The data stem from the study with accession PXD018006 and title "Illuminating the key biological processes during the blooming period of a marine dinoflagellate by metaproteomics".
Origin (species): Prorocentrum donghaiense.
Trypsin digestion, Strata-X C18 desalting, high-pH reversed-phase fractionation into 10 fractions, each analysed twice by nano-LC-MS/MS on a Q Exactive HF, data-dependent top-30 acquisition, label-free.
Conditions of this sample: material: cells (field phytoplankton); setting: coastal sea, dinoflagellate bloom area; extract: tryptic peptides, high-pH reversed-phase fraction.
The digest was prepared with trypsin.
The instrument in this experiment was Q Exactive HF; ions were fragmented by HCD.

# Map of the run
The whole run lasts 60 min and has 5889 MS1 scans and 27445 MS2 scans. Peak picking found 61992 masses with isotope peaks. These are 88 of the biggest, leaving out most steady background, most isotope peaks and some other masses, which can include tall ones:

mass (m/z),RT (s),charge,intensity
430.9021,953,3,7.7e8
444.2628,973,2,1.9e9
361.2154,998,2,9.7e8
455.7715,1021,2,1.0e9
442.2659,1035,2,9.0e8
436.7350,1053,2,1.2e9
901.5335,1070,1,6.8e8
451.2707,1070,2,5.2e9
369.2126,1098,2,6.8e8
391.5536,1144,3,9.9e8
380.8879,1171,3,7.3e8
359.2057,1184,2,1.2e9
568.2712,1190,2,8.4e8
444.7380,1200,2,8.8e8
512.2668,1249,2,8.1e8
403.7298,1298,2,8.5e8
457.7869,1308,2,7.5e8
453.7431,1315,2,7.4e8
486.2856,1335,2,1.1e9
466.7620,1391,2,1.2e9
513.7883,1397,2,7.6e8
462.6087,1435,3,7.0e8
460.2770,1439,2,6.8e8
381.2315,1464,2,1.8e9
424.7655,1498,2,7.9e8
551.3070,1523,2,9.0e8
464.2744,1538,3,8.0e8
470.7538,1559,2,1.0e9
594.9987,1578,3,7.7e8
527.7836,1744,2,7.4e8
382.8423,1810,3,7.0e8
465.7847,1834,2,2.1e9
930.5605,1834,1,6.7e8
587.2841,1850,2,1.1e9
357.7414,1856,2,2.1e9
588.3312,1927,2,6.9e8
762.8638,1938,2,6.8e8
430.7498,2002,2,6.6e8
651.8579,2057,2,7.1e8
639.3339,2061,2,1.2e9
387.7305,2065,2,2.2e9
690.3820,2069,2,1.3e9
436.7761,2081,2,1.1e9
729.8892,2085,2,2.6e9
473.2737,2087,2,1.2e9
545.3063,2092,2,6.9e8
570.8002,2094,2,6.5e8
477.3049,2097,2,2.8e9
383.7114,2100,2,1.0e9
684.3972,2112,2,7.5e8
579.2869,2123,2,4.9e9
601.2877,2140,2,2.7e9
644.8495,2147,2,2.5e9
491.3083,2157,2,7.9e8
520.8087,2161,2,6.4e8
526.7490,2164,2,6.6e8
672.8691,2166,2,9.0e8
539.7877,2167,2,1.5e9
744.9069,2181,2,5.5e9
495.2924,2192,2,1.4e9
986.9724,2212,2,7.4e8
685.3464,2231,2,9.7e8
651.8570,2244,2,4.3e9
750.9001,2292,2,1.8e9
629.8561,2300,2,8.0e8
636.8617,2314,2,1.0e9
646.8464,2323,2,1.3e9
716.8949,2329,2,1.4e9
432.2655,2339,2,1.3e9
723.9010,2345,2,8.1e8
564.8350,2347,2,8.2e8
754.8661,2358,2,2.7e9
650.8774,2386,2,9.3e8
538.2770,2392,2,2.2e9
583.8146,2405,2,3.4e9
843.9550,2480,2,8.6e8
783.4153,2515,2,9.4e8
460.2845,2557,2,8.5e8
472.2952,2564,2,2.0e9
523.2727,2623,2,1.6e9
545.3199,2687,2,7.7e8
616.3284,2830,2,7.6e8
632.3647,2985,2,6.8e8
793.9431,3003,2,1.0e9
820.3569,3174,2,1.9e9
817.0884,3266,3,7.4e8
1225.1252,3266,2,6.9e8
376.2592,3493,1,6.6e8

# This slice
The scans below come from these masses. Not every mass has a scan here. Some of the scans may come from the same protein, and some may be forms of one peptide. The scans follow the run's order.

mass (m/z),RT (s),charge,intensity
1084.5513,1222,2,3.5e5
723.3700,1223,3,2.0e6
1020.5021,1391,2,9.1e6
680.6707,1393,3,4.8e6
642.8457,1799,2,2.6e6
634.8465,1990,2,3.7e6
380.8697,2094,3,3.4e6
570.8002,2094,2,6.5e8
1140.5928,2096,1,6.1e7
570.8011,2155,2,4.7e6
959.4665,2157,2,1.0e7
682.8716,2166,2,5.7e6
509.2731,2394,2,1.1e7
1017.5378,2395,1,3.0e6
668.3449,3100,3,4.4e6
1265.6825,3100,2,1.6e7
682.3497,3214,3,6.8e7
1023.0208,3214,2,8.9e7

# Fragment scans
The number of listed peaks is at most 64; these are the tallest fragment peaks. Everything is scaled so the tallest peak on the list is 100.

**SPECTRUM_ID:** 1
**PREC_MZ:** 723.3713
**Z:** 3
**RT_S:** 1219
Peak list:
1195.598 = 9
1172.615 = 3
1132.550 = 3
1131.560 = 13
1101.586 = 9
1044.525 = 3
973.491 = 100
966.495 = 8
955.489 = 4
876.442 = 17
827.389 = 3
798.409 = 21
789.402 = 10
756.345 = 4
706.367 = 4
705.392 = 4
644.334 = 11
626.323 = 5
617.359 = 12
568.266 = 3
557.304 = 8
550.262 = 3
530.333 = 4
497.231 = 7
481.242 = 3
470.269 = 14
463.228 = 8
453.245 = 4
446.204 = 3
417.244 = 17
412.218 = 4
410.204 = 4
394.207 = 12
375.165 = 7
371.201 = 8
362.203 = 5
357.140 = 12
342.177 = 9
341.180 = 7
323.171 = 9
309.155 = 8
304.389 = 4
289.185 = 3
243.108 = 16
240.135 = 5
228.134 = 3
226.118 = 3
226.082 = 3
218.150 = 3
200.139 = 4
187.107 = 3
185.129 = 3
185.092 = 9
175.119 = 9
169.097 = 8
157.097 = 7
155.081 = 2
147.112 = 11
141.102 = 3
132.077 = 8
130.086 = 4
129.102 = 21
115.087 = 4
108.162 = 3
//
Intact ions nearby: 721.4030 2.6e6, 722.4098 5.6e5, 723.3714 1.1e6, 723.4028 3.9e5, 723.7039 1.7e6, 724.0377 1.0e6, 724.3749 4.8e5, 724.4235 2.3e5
Proposed peptide: KNQVSSPGPAASAPSGDSIGAAAK
Estimated probability: 0.99
Source protein: Peridinin-chlorophyll a-binding protein (PCP, A0A2U8YM09, Prorocentrum donghaiense)
Ion assignments:
mz,ion
147.11,y1
218.15,y2
289.19,y3
417.24,y5
530.33,y6
617.36,y7
789.40,y9
876.44,y10
973.49,y11
1044.53,y12
1131.56,y13
371.20,b3
470.27,b4
557.30,b5
644.33,b6
798.41,b8
966.50,b10
1195.60,b13
129.10,y1-H2O
130.09,y1-NH3
200.14,y2-H2O
955.49,y11-H2O
226.12,b2-NH3
453.25,b4-NH3
626.32,b6-H2O
141.10,int PA-CO
155.08,int PG
157.10,int SP-CO
169.10,int PA
185.09,int SP
187.11,int VS
228.13,int QV
240.14,int PAA
243.11,int NQ
323.17,int PGPA
342.18,int NQV
357.14,int PSGD
394.21,int PGPAA
481.24,int PGPAAS

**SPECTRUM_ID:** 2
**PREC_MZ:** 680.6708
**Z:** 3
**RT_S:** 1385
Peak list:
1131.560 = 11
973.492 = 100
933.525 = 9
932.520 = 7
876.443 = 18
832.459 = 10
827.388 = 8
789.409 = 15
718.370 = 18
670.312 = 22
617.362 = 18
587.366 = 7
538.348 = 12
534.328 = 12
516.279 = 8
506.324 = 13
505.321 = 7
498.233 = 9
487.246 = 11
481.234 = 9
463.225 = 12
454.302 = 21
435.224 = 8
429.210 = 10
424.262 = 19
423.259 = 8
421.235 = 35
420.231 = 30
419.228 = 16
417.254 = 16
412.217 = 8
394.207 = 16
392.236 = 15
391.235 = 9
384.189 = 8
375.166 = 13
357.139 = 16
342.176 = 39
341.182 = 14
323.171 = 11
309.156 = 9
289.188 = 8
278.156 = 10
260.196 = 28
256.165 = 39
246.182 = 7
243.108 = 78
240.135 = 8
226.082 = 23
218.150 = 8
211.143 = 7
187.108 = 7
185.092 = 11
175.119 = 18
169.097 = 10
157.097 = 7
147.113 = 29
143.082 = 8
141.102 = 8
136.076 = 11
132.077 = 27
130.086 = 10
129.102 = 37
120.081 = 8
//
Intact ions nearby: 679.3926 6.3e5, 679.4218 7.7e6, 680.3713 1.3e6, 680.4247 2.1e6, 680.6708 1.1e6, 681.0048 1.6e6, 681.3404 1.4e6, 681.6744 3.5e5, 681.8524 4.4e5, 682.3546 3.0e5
Relative to scan 1, the neutral mass is about 128.10 Da lighter. Recurring here: that scan's y1, y2, y3, y7, y9, y10, y11 and y13. Shifted by that mass: scan 1's b4 to 342.18 (b3 here), b5 to 429.21 (b4 here), b8 to 670.31 (b7 here).
Proposed peptide: NQVSSPGPAASAPSGDSIGAAAK
Estimated probability: 0.99
Source protein: Peridinin-chlorophyll a-binding protein (PCP, A0A2U8YM09, Prorocentrum donghaiense)
Ion assignments:
mz,ion
147.11,y1
218.15,y2
289.19,y3
617.36,y7
789.41,y9
876.44,y10
973.49,y11
487.25,y11(2+)
1131.56,y13
243.11,b2
342.18,b3
429.21,b4
670.31,b7
129.10,y1-H2O
130.09,y1-NH3
226.08,b2-NH3
498.23,b5-H2O
240.14,int PAA
323.17,int PGPA
357.14,int PSGD
394.21,int PGPAA

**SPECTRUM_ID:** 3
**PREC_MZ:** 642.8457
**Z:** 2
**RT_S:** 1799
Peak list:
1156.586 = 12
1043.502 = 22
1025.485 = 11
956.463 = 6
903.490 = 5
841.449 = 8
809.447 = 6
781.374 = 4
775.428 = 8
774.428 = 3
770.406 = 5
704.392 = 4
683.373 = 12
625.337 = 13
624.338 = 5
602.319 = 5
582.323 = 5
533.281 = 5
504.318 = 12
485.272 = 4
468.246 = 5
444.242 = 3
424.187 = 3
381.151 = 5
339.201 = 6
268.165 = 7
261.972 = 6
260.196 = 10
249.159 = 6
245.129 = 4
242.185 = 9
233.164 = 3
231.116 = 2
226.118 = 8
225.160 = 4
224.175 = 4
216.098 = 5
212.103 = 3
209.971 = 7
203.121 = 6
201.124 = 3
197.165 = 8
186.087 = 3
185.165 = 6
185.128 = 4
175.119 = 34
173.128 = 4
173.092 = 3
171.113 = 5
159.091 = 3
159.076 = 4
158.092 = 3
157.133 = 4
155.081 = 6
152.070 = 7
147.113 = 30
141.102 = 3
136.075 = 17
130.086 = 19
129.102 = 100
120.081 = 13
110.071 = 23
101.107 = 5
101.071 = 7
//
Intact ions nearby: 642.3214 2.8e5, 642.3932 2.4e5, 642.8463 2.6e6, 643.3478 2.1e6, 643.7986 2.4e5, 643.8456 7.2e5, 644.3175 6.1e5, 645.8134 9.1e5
Proposed peptide: unidentified

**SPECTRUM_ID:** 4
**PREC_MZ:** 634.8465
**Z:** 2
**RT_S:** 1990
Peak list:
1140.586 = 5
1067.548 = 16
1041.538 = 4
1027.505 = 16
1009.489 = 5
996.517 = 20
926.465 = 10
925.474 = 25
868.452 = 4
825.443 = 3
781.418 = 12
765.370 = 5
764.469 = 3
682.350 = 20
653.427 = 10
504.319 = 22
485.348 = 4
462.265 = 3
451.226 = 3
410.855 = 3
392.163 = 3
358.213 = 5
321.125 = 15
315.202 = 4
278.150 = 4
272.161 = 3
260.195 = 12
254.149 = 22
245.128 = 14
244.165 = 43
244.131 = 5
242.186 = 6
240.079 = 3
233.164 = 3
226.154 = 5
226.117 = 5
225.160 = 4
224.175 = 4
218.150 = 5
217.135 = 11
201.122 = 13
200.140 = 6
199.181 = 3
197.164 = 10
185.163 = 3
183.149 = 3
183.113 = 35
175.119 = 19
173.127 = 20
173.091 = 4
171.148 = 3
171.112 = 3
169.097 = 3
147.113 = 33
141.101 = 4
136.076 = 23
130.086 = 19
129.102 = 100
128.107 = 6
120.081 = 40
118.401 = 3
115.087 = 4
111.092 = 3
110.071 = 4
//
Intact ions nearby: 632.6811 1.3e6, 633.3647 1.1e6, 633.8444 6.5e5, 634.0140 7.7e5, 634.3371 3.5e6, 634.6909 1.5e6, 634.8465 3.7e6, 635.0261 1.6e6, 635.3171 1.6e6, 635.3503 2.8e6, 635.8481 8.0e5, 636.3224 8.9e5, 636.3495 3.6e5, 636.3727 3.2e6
Proposed peptide: KLSDASYPFLK
Estimated probability: 0.99
Source protein: Peridinin-chlorophyll a-binding protein (PCP, A0A2U8YM09, Prorocentrum donghaiense)
Ion assignments:
mz,ion
147.11,y1
260.20,y2
504.32,y4
825.44,y7
1027.51,y9
1140.59,y10
242.19,b2
765.37,b7
1009.49,b9
129.10,y1-H2O
130.09,y1-NH3
224.18,b2-H2O
225.16,b2-NH3
358.21,int PFL
120.08,Imm-F
136.08,Imm-Y
Probable co-eluting peptide: VTAAGSVSAYVSR, 2+, precursor 634.34. Ions: y1 175.12, b2 201.12, b3 272.16, y6 682.35, y7 781.42, y8 868.45, y9 925.47, y11 1067.55

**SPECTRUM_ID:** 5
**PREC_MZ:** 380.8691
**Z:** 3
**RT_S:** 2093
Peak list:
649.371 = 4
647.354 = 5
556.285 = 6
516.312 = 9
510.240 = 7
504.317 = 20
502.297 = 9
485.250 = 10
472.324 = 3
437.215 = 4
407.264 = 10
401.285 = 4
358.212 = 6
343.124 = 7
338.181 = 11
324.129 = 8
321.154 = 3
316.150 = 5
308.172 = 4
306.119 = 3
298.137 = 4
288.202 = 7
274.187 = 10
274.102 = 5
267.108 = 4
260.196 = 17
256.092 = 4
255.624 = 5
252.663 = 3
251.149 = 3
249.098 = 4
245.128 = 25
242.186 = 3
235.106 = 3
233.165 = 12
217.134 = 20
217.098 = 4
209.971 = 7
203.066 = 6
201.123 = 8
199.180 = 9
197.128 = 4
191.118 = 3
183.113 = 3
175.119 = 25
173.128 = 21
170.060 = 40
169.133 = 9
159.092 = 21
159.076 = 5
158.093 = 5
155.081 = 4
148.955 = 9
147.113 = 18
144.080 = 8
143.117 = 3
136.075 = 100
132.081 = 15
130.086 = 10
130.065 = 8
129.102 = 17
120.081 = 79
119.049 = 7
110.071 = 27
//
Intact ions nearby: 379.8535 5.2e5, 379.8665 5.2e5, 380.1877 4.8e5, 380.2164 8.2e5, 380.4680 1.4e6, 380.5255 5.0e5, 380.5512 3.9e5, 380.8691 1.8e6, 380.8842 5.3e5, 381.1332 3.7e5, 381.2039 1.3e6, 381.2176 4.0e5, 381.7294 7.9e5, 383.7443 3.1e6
Relative to scan 4, the neutral mass is about 128.09 Da lighter. The peaks in common include scan 4's y1, y2 and y4.
Proposed peptide: LSDASYPFLK
Estimated probability: 0.99
Source protein: Peridinin-chlorophyll a-binding protein (PCP, A0A2U8YM09, Prorocentrum donghaiense)
Ion assignments:
mz,ion
147.11,y1
260.20,y2
407.26,y3
504.32,y4
252.66,y4(2+)
201.12,b2
316.15,b3
129.10,y1-H2O
130.09,y1-NH3
242.19,y2-H2O
183.11,b2-H2O
298.14,b3-H2O
173.13,a2
159.08,int AS
203.07,int SD
217.13,int PF-CO
245.13,int PF
256.09,int SDA-H2O
274.10,int SDA
358.21,int PFL
120.08,Imm-F
136.08,Imm-Y

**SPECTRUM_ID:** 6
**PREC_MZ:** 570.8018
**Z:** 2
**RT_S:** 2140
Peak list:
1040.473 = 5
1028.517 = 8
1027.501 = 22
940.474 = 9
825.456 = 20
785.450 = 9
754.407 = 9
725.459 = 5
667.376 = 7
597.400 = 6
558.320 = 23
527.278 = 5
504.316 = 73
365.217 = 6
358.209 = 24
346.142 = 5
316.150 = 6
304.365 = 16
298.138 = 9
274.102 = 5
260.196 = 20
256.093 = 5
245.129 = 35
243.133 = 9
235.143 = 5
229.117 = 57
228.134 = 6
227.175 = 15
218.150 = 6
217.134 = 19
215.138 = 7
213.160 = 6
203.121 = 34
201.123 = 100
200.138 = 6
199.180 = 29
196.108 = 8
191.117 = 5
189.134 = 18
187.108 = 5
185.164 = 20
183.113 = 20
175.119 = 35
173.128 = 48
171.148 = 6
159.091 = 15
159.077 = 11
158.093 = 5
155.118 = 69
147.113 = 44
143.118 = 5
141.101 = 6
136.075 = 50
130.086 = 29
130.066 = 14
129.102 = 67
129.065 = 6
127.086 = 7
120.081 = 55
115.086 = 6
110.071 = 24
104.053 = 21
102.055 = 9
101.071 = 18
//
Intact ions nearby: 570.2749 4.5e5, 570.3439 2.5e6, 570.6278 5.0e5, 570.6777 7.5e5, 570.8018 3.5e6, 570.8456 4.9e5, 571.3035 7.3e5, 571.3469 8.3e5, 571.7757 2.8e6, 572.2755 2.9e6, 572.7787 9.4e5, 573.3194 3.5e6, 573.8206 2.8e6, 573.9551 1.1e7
Same neutral mass as scan 5, at another charge. The peaks in common include that scan's b2, b3, y1, y2 and y4.
Proposed peptide: LSDASYPFLK
Estimated probability: 0.99
Source protein: Peridinin-chlorophyll a-binding protein (PCP, A0A2U8YM09, Prorocentrum donghaiense)
Ion assignments:
mz,ion
147.11,y1
260.20,y2
504.32,y4
667.38,y5
754.41,y6
825.46,y7
940.47,y8
1027.50,y9
201.12,b2
316.15,b3
129.10,y1-H2O
130.09,y1-NH3
183.11,b2-H2O
298.14,b3-H2O
173.13,a2
159.08,int AS
217.13,int PF-CO
245.13,int PF
256.09,int SDA-H2O
274.10,int SDA
358.21,int PFL
120.08,Imm-F
136.08,Imm-Y

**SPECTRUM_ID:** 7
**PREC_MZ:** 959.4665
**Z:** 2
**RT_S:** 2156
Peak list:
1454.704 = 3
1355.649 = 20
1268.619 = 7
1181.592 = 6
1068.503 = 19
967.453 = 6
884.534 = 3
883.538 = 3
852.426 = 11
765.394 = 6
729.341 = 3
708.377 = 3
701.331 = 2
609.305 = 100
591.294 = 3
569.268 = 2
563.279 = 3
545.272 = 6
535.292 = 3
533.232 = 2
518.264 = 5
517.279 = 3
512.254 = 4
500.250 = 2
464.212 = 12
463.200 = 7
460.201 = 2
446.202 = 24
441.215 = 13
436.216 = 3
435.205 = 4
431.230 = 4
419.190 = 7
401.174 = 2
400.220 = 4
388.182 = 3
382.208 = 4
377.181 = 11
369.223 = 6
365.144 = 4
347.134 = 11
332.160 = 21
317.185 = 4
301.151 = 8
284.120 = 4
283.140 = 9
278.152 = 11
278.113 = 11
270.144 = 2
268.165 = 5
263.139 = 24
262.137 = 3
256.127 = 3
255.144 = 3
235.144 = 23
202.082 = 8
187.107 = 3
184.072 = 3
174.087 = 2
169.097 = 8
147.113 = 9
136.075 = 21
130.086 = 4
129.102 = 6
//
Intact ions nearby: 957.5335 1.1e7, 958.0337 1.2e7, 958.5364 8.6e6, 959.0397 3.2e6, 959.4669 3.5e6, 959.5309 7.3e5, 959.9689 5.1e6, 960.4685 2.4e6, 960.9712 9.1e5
Proposed peptide: VYNSVSSITDSGVPAYMK
Estimated probability: 0.99
Source protein: Peridinin-chlorophyll a-binding protein (PCP, A0A2U8YM09, Prorocentrum donghaiense)
Ion assignments:
mz,ion
147.11,y1
278.15,y2
441.22,y3
512.25,y4
609.31,y5
708.38,y6
765.39,y7
852.43,y8
967.45,y9
1068.50,y10
1181.59,y11
591.29,y11(2+)
1268.62,y12
1355.65,y13
1454.70,y14
263.14,b2
377.18,b3
464.21,b4
563.28,b5
129.10,y1-H2O
130.09,y1-NH3
446.20,b4-H2O
545.27,b5-H2O
235.14,a2
436.22,a4
169.10,int PA
174.09,int NS-CO
184.07,int NS-H2O
187.11,int SV
202.08,int NS
268.17,int VPA
278.11,int YN
283.14,int NSV-H2O
301.15,int NSV
332.16,int PAY
347.13,int YNS-H2O
365.14,int YNS
388.18,int NSVS
431.23,int VPAY
463.20,int PAYM
136.08,Imm-Y

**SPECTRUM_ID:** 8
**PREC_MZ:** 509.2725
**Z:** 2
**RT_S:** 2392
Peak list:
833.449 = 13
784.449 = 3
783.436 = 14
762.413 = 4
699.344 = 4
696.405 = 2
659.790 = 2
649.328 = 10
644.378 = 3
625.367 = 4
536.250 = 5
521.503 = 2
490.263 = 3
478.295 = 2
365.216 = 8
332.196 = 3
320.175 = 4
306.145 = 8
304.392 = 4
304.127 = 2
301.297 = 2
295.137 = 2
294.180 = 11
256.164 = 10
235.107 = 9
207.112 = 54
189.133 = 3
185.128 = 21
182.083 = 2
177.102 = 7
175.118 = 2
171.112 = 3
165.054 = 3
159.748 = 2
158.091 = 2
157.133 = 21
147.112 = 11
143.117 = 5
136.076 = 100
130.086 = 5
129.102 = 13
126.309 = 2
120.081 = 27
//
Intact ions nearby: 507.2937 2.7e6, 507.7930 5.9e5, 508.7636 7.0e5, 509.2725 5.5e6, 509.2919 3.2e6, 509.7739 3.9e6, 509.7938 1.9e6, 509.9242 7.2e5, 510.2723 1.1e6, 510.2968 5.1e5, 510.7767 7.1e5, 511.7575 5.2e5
Proposed peptide: AYSAFLAFK
Estimated probability: 0.99
Source protein: Peridinin-chlorophyll a-binding protein (PCP, A0A2U8YM09, Prorocentrum donghaiense)
Ion assignments:
mz,ion
147.11,y1
294.18,y2
365.22,y3
478.30,y4
625.37,y5
696.41,y6
783.44,y7
235.11,b2
129.10,y1-H2O
130.09,y1-NH3
304.13,b3-H2O
207.11,a2
157.13,int LA-CO
185.13,int LA
306.15,int SAF
332.20,int AFL
120.08,Imm-F
136.08,Imm-Y

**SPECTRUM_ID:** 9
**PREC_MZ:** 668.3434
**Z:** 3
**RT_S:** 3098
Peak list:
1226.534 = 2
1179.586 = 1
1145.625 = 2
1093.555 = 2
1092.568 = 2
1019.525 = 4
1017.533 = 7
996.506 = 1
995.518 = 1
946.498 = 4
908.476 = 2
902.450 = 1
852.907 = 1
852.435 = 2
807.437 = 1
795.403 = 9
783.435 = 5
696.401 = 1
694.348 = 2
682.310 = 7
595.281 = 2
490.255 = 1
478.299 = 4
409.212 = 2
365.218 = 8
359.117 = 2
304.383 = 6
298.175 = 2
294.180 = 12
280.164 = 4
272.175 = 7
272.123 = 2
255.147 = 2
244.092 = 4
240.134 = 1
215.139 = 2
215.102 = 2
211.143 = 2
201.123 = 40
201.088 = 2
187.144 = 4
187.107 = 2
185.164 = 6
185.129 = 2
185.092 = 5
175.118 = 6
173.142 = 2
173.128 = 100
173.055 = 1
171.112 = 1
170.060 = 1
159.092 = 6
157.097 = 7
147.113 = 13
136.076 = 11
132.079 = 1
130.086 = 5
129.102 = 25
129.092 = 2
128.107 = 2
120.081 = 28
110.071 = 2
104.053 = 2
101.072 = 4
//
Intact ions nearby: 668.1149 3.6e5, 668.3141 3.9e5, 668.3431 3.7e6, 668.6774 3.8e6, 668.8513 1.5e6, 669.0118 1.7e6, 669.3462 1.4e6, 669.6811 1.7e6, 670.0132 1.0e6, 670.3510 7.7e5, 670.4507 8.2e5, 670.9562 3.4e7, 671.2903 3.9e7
Compared with scan 8, this peptide measures about 985.48 Da heavier. The peaks in common include scan 8's y1, y2, y3, y4, y6 and y7.
Proposed peptide: SLVN[+0.9840]GADAEKAYSAFLAFK
Estimated probability: 0.90
Source protein: Peridinin-chlorophyll a-binding protein (PCP, A0A2U8YM09, Prorocentrum donghaiense)
Ion assignments:
mz,ion
147.11,y1
294.18,y2
365.22,y3
478.30,y4
696.40,y6
783.44,y7
946.50,y8
1017.53,y9
1145.63,y10
201.12,b2
129.10,y1-H2O
130.09,y1-NH3
173.13,a2
173.06,int N[+0.9840]G
185.13,int LA
187.11,int VN[+0.9840]-CO
201.09,int AE
215.10,int VN[+0.9840]
244.09,int N[+0.9840]GA
272.12,int VN[+0.9840]G
359.12,int N[+0.9840]GAD
120.08,Imm-F
136.08,Imm-Y

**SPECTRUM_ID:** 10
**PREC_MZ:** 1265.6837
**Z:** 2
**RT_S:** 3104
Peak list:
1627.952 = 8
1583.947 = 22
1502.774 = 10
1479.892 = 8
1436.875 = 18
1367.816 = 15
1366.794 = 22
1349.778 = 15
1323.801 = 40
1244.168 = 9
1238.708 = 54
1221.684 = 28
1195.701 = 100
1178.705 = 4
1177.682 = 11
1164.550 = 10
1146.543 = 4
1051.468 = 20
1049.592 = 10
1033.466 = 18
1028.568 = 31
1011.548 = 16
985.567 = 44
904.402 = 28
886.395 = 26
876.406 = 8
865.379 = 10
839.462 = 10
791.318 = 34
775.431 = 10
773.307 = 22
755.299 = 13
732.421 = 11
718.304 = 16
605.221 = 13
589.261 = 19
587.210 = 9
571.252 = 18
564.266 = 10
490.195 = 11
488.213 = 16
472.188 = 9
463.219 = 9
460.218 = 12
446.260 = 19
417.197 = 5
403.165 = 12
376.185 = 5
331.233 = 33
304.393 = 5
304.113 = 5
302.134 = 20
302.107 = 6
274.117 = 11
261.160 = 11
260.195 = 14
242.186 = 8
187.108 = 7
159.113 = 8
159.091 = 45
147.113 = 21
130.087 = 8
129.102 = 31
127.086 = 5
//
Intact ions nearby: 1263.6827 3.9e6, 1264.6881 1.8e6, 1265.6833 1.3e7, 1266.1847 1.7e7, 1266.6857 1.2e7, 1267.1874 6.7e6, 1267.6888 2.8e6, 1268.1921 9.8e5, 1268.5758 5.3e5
Proposed peptide: SVDWTSDIFIKPLPGVSAK[+43.0058]DALK
Estimated probability: 0.55
Lower-ranked matches: SVDWTSDIFIK[+43.0058]PLPGVSAKDALK (prob. 0.25)
Positional isomers that this scan does not fully resolve.
Source protein: Peridinin-chlorophyll a-binding protein (PCP, A0A2U8YM09, Prorocentrum donghaiense), if the peptide is right
Ion assignments for the first candidate:
mz,ion
147.11,y1
260.20,y2
331.23,y3
446.26,y4
775.43,y7
1028.57,y10
1238.71,y12
1366.79,y13
1479.89,y14
187.11,b2
302.13,b3
488.21,b4
589.26,b5
791.32,b7
904.40,b8
1051.47,b9
1164.55,b10
1502.77,b13
129.10,y1-H2O
130.09,y1-NH3
242.19,y2-H2O
1011.55,y10-NH3
1221.68,y12-NH3
1349.78,y13-NH3
571.25,b5-H2O
773.31,b7-H2O
886.40,b8-H2O
1033.47,b9-H2O
1146.54,b10-H2O
159.11,a2
460.22,a4
876.41,a8
261.16,int IF
304.11,int TSD
376.19,int DIF
417.20,int TSDI
463.22,int SDIF
490.20,int DWTS
159.09,Imm-W

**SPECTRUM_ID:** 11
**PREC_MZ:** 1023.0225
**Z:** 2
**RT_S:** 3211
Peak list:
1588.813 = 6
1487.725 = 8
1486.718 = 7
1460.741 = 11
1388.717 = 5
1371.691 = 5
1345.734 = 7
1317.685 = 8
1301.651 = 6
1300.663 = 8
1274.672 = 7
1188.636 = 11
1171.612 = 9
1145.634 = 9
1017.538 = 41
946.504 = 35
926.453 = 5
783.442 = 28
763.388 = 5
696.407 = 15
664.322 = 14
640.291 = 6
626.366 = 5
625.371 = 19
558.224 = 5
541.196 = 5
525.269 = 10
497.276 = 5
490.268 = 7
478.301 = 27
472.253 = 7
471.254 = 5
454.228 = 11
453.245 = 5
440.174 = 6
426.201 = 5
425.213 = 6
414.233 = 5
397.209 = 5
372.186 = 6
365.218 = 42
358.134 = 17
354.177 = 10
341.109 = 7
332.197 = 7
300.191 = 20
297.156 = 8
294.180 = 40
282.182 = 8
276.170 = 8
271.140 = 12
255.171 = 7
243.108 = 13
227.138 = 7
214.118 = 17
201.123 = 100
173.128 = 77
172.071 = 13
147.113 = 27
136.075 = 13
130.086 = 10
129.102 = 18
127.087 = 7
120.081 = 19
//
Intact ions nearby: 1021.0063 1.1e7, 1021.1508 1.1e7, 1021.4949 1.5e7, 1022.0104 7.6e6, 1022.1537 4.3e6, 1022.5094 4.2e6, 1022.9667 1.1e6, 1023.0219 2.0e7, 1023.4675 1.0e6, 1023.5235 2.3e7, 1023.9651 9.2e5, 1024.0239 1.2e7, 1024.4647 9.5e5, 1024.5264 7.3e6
Compared with scan 9, the neutral mass is about 42.02 Da heavier. Recurring here: that scan's y1, y2, y3, y4, y6, y7, y8 and y9.
Proposed peptide: SLVNGADAEK[+43.0058]AYSAFLAFK
Estimated probability: 0.90
Source protein: Peridinin-chlorophyll a-binding protein (PCP, A0A2U8YM09, Prorocentrum donghaiense)
Ion assignments:
mz,ion
147.11,y1
294.18,y2
365.22,y3
478.30,y4
625.37,y5
696.41,y6
783.44,y7
946.50,y8
1017.54,y9
1188.64,y10
1317.69,y11
1388.72,y12
201.12,b2
300.19,b3
414.23,b4
471.25,b5
129.10,y1-H2O
130.09,y1-NH3
276.17,y2-H2O
1171.61,y10-NH3
1300.66,y11-NH3
1371.69,y12-NH3
1486.72,y13-NH3
282.18,b3-H2O
397.21,b4-NH3
453.25,b5-H2O
454.23,b5-NH3
525.27,b6-NH3
640.29,b7-NH3
173.13,a2
172.07,int NG
214.12,int VN
243.11,int NGA
271.14,int VNG
332.20,int AFL
354.18,int AEK[+43.0058]-H2O
358.13,int NGAD
372.19,int AEK[+43.0058]
120.08,Imm-F
136.08,Imm-Y
1487.73,y13-NH3 13C

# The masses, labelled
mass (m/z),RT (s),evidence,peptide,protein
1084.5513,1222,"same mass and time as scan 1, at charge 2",KNQVSSPGPAASAPSGDSIGAAAK,PCP
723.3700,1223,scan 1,KNQVSSPGPAASAPSGDSIGAAAK,PCP
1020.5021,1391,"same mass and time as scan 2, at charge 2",NQVSSPGPAASAPSGDSIGAAAK,PCP
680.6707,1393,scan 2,NQVSSPGPAASAPSGDSIGAAAK,PCP
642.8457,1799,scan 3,unlabelled,-
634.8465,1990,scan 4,KLSDASYPFLK,PCP
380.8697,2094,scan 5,LSDASYPFLK,PCP
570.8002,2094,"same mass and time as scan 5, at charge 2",LSDASYPFLK,PCP
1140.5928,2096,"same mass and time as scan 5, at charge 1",LSDASYPFLK,PCP
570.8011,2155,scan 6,LSDASYPFLK,PCP
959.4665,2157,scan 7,VYNSVSSITDSGVPAYMK,PCP
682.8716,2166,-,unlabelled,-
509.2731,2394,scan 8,AYSAFLAFK,PCP
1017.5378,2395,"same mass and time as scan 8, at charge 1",AYSAFLAFK,PCP
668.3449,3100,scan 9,SLVN[+0.9840]GADAEKAYSAFLAFK,PCP
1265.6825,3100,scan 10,SVDWTSDIFIKPLPGVSAK[+43.0058]DALK (uncertain),"PCP, if the peptide is right"
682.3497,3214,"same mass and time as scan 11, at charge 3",SLVNGADAEK[+43.0058]AYSAFLAFK,PCP
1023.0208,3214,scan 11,SLVNGADAEK[+43.0058]AYSAFLAFK,PCP

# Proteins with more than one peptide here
- Scans 1, 2, 4, 5, 6, 7, 8, 9 and 11: 7 peptides of Peridinin-chlorophyll a-binding protein (PCP, A0A2U8YM09, Prorocentrum donghaiense). These scans cover residues 160-196 and 201-235 of its 365 residues. Scan 10 may belong here too.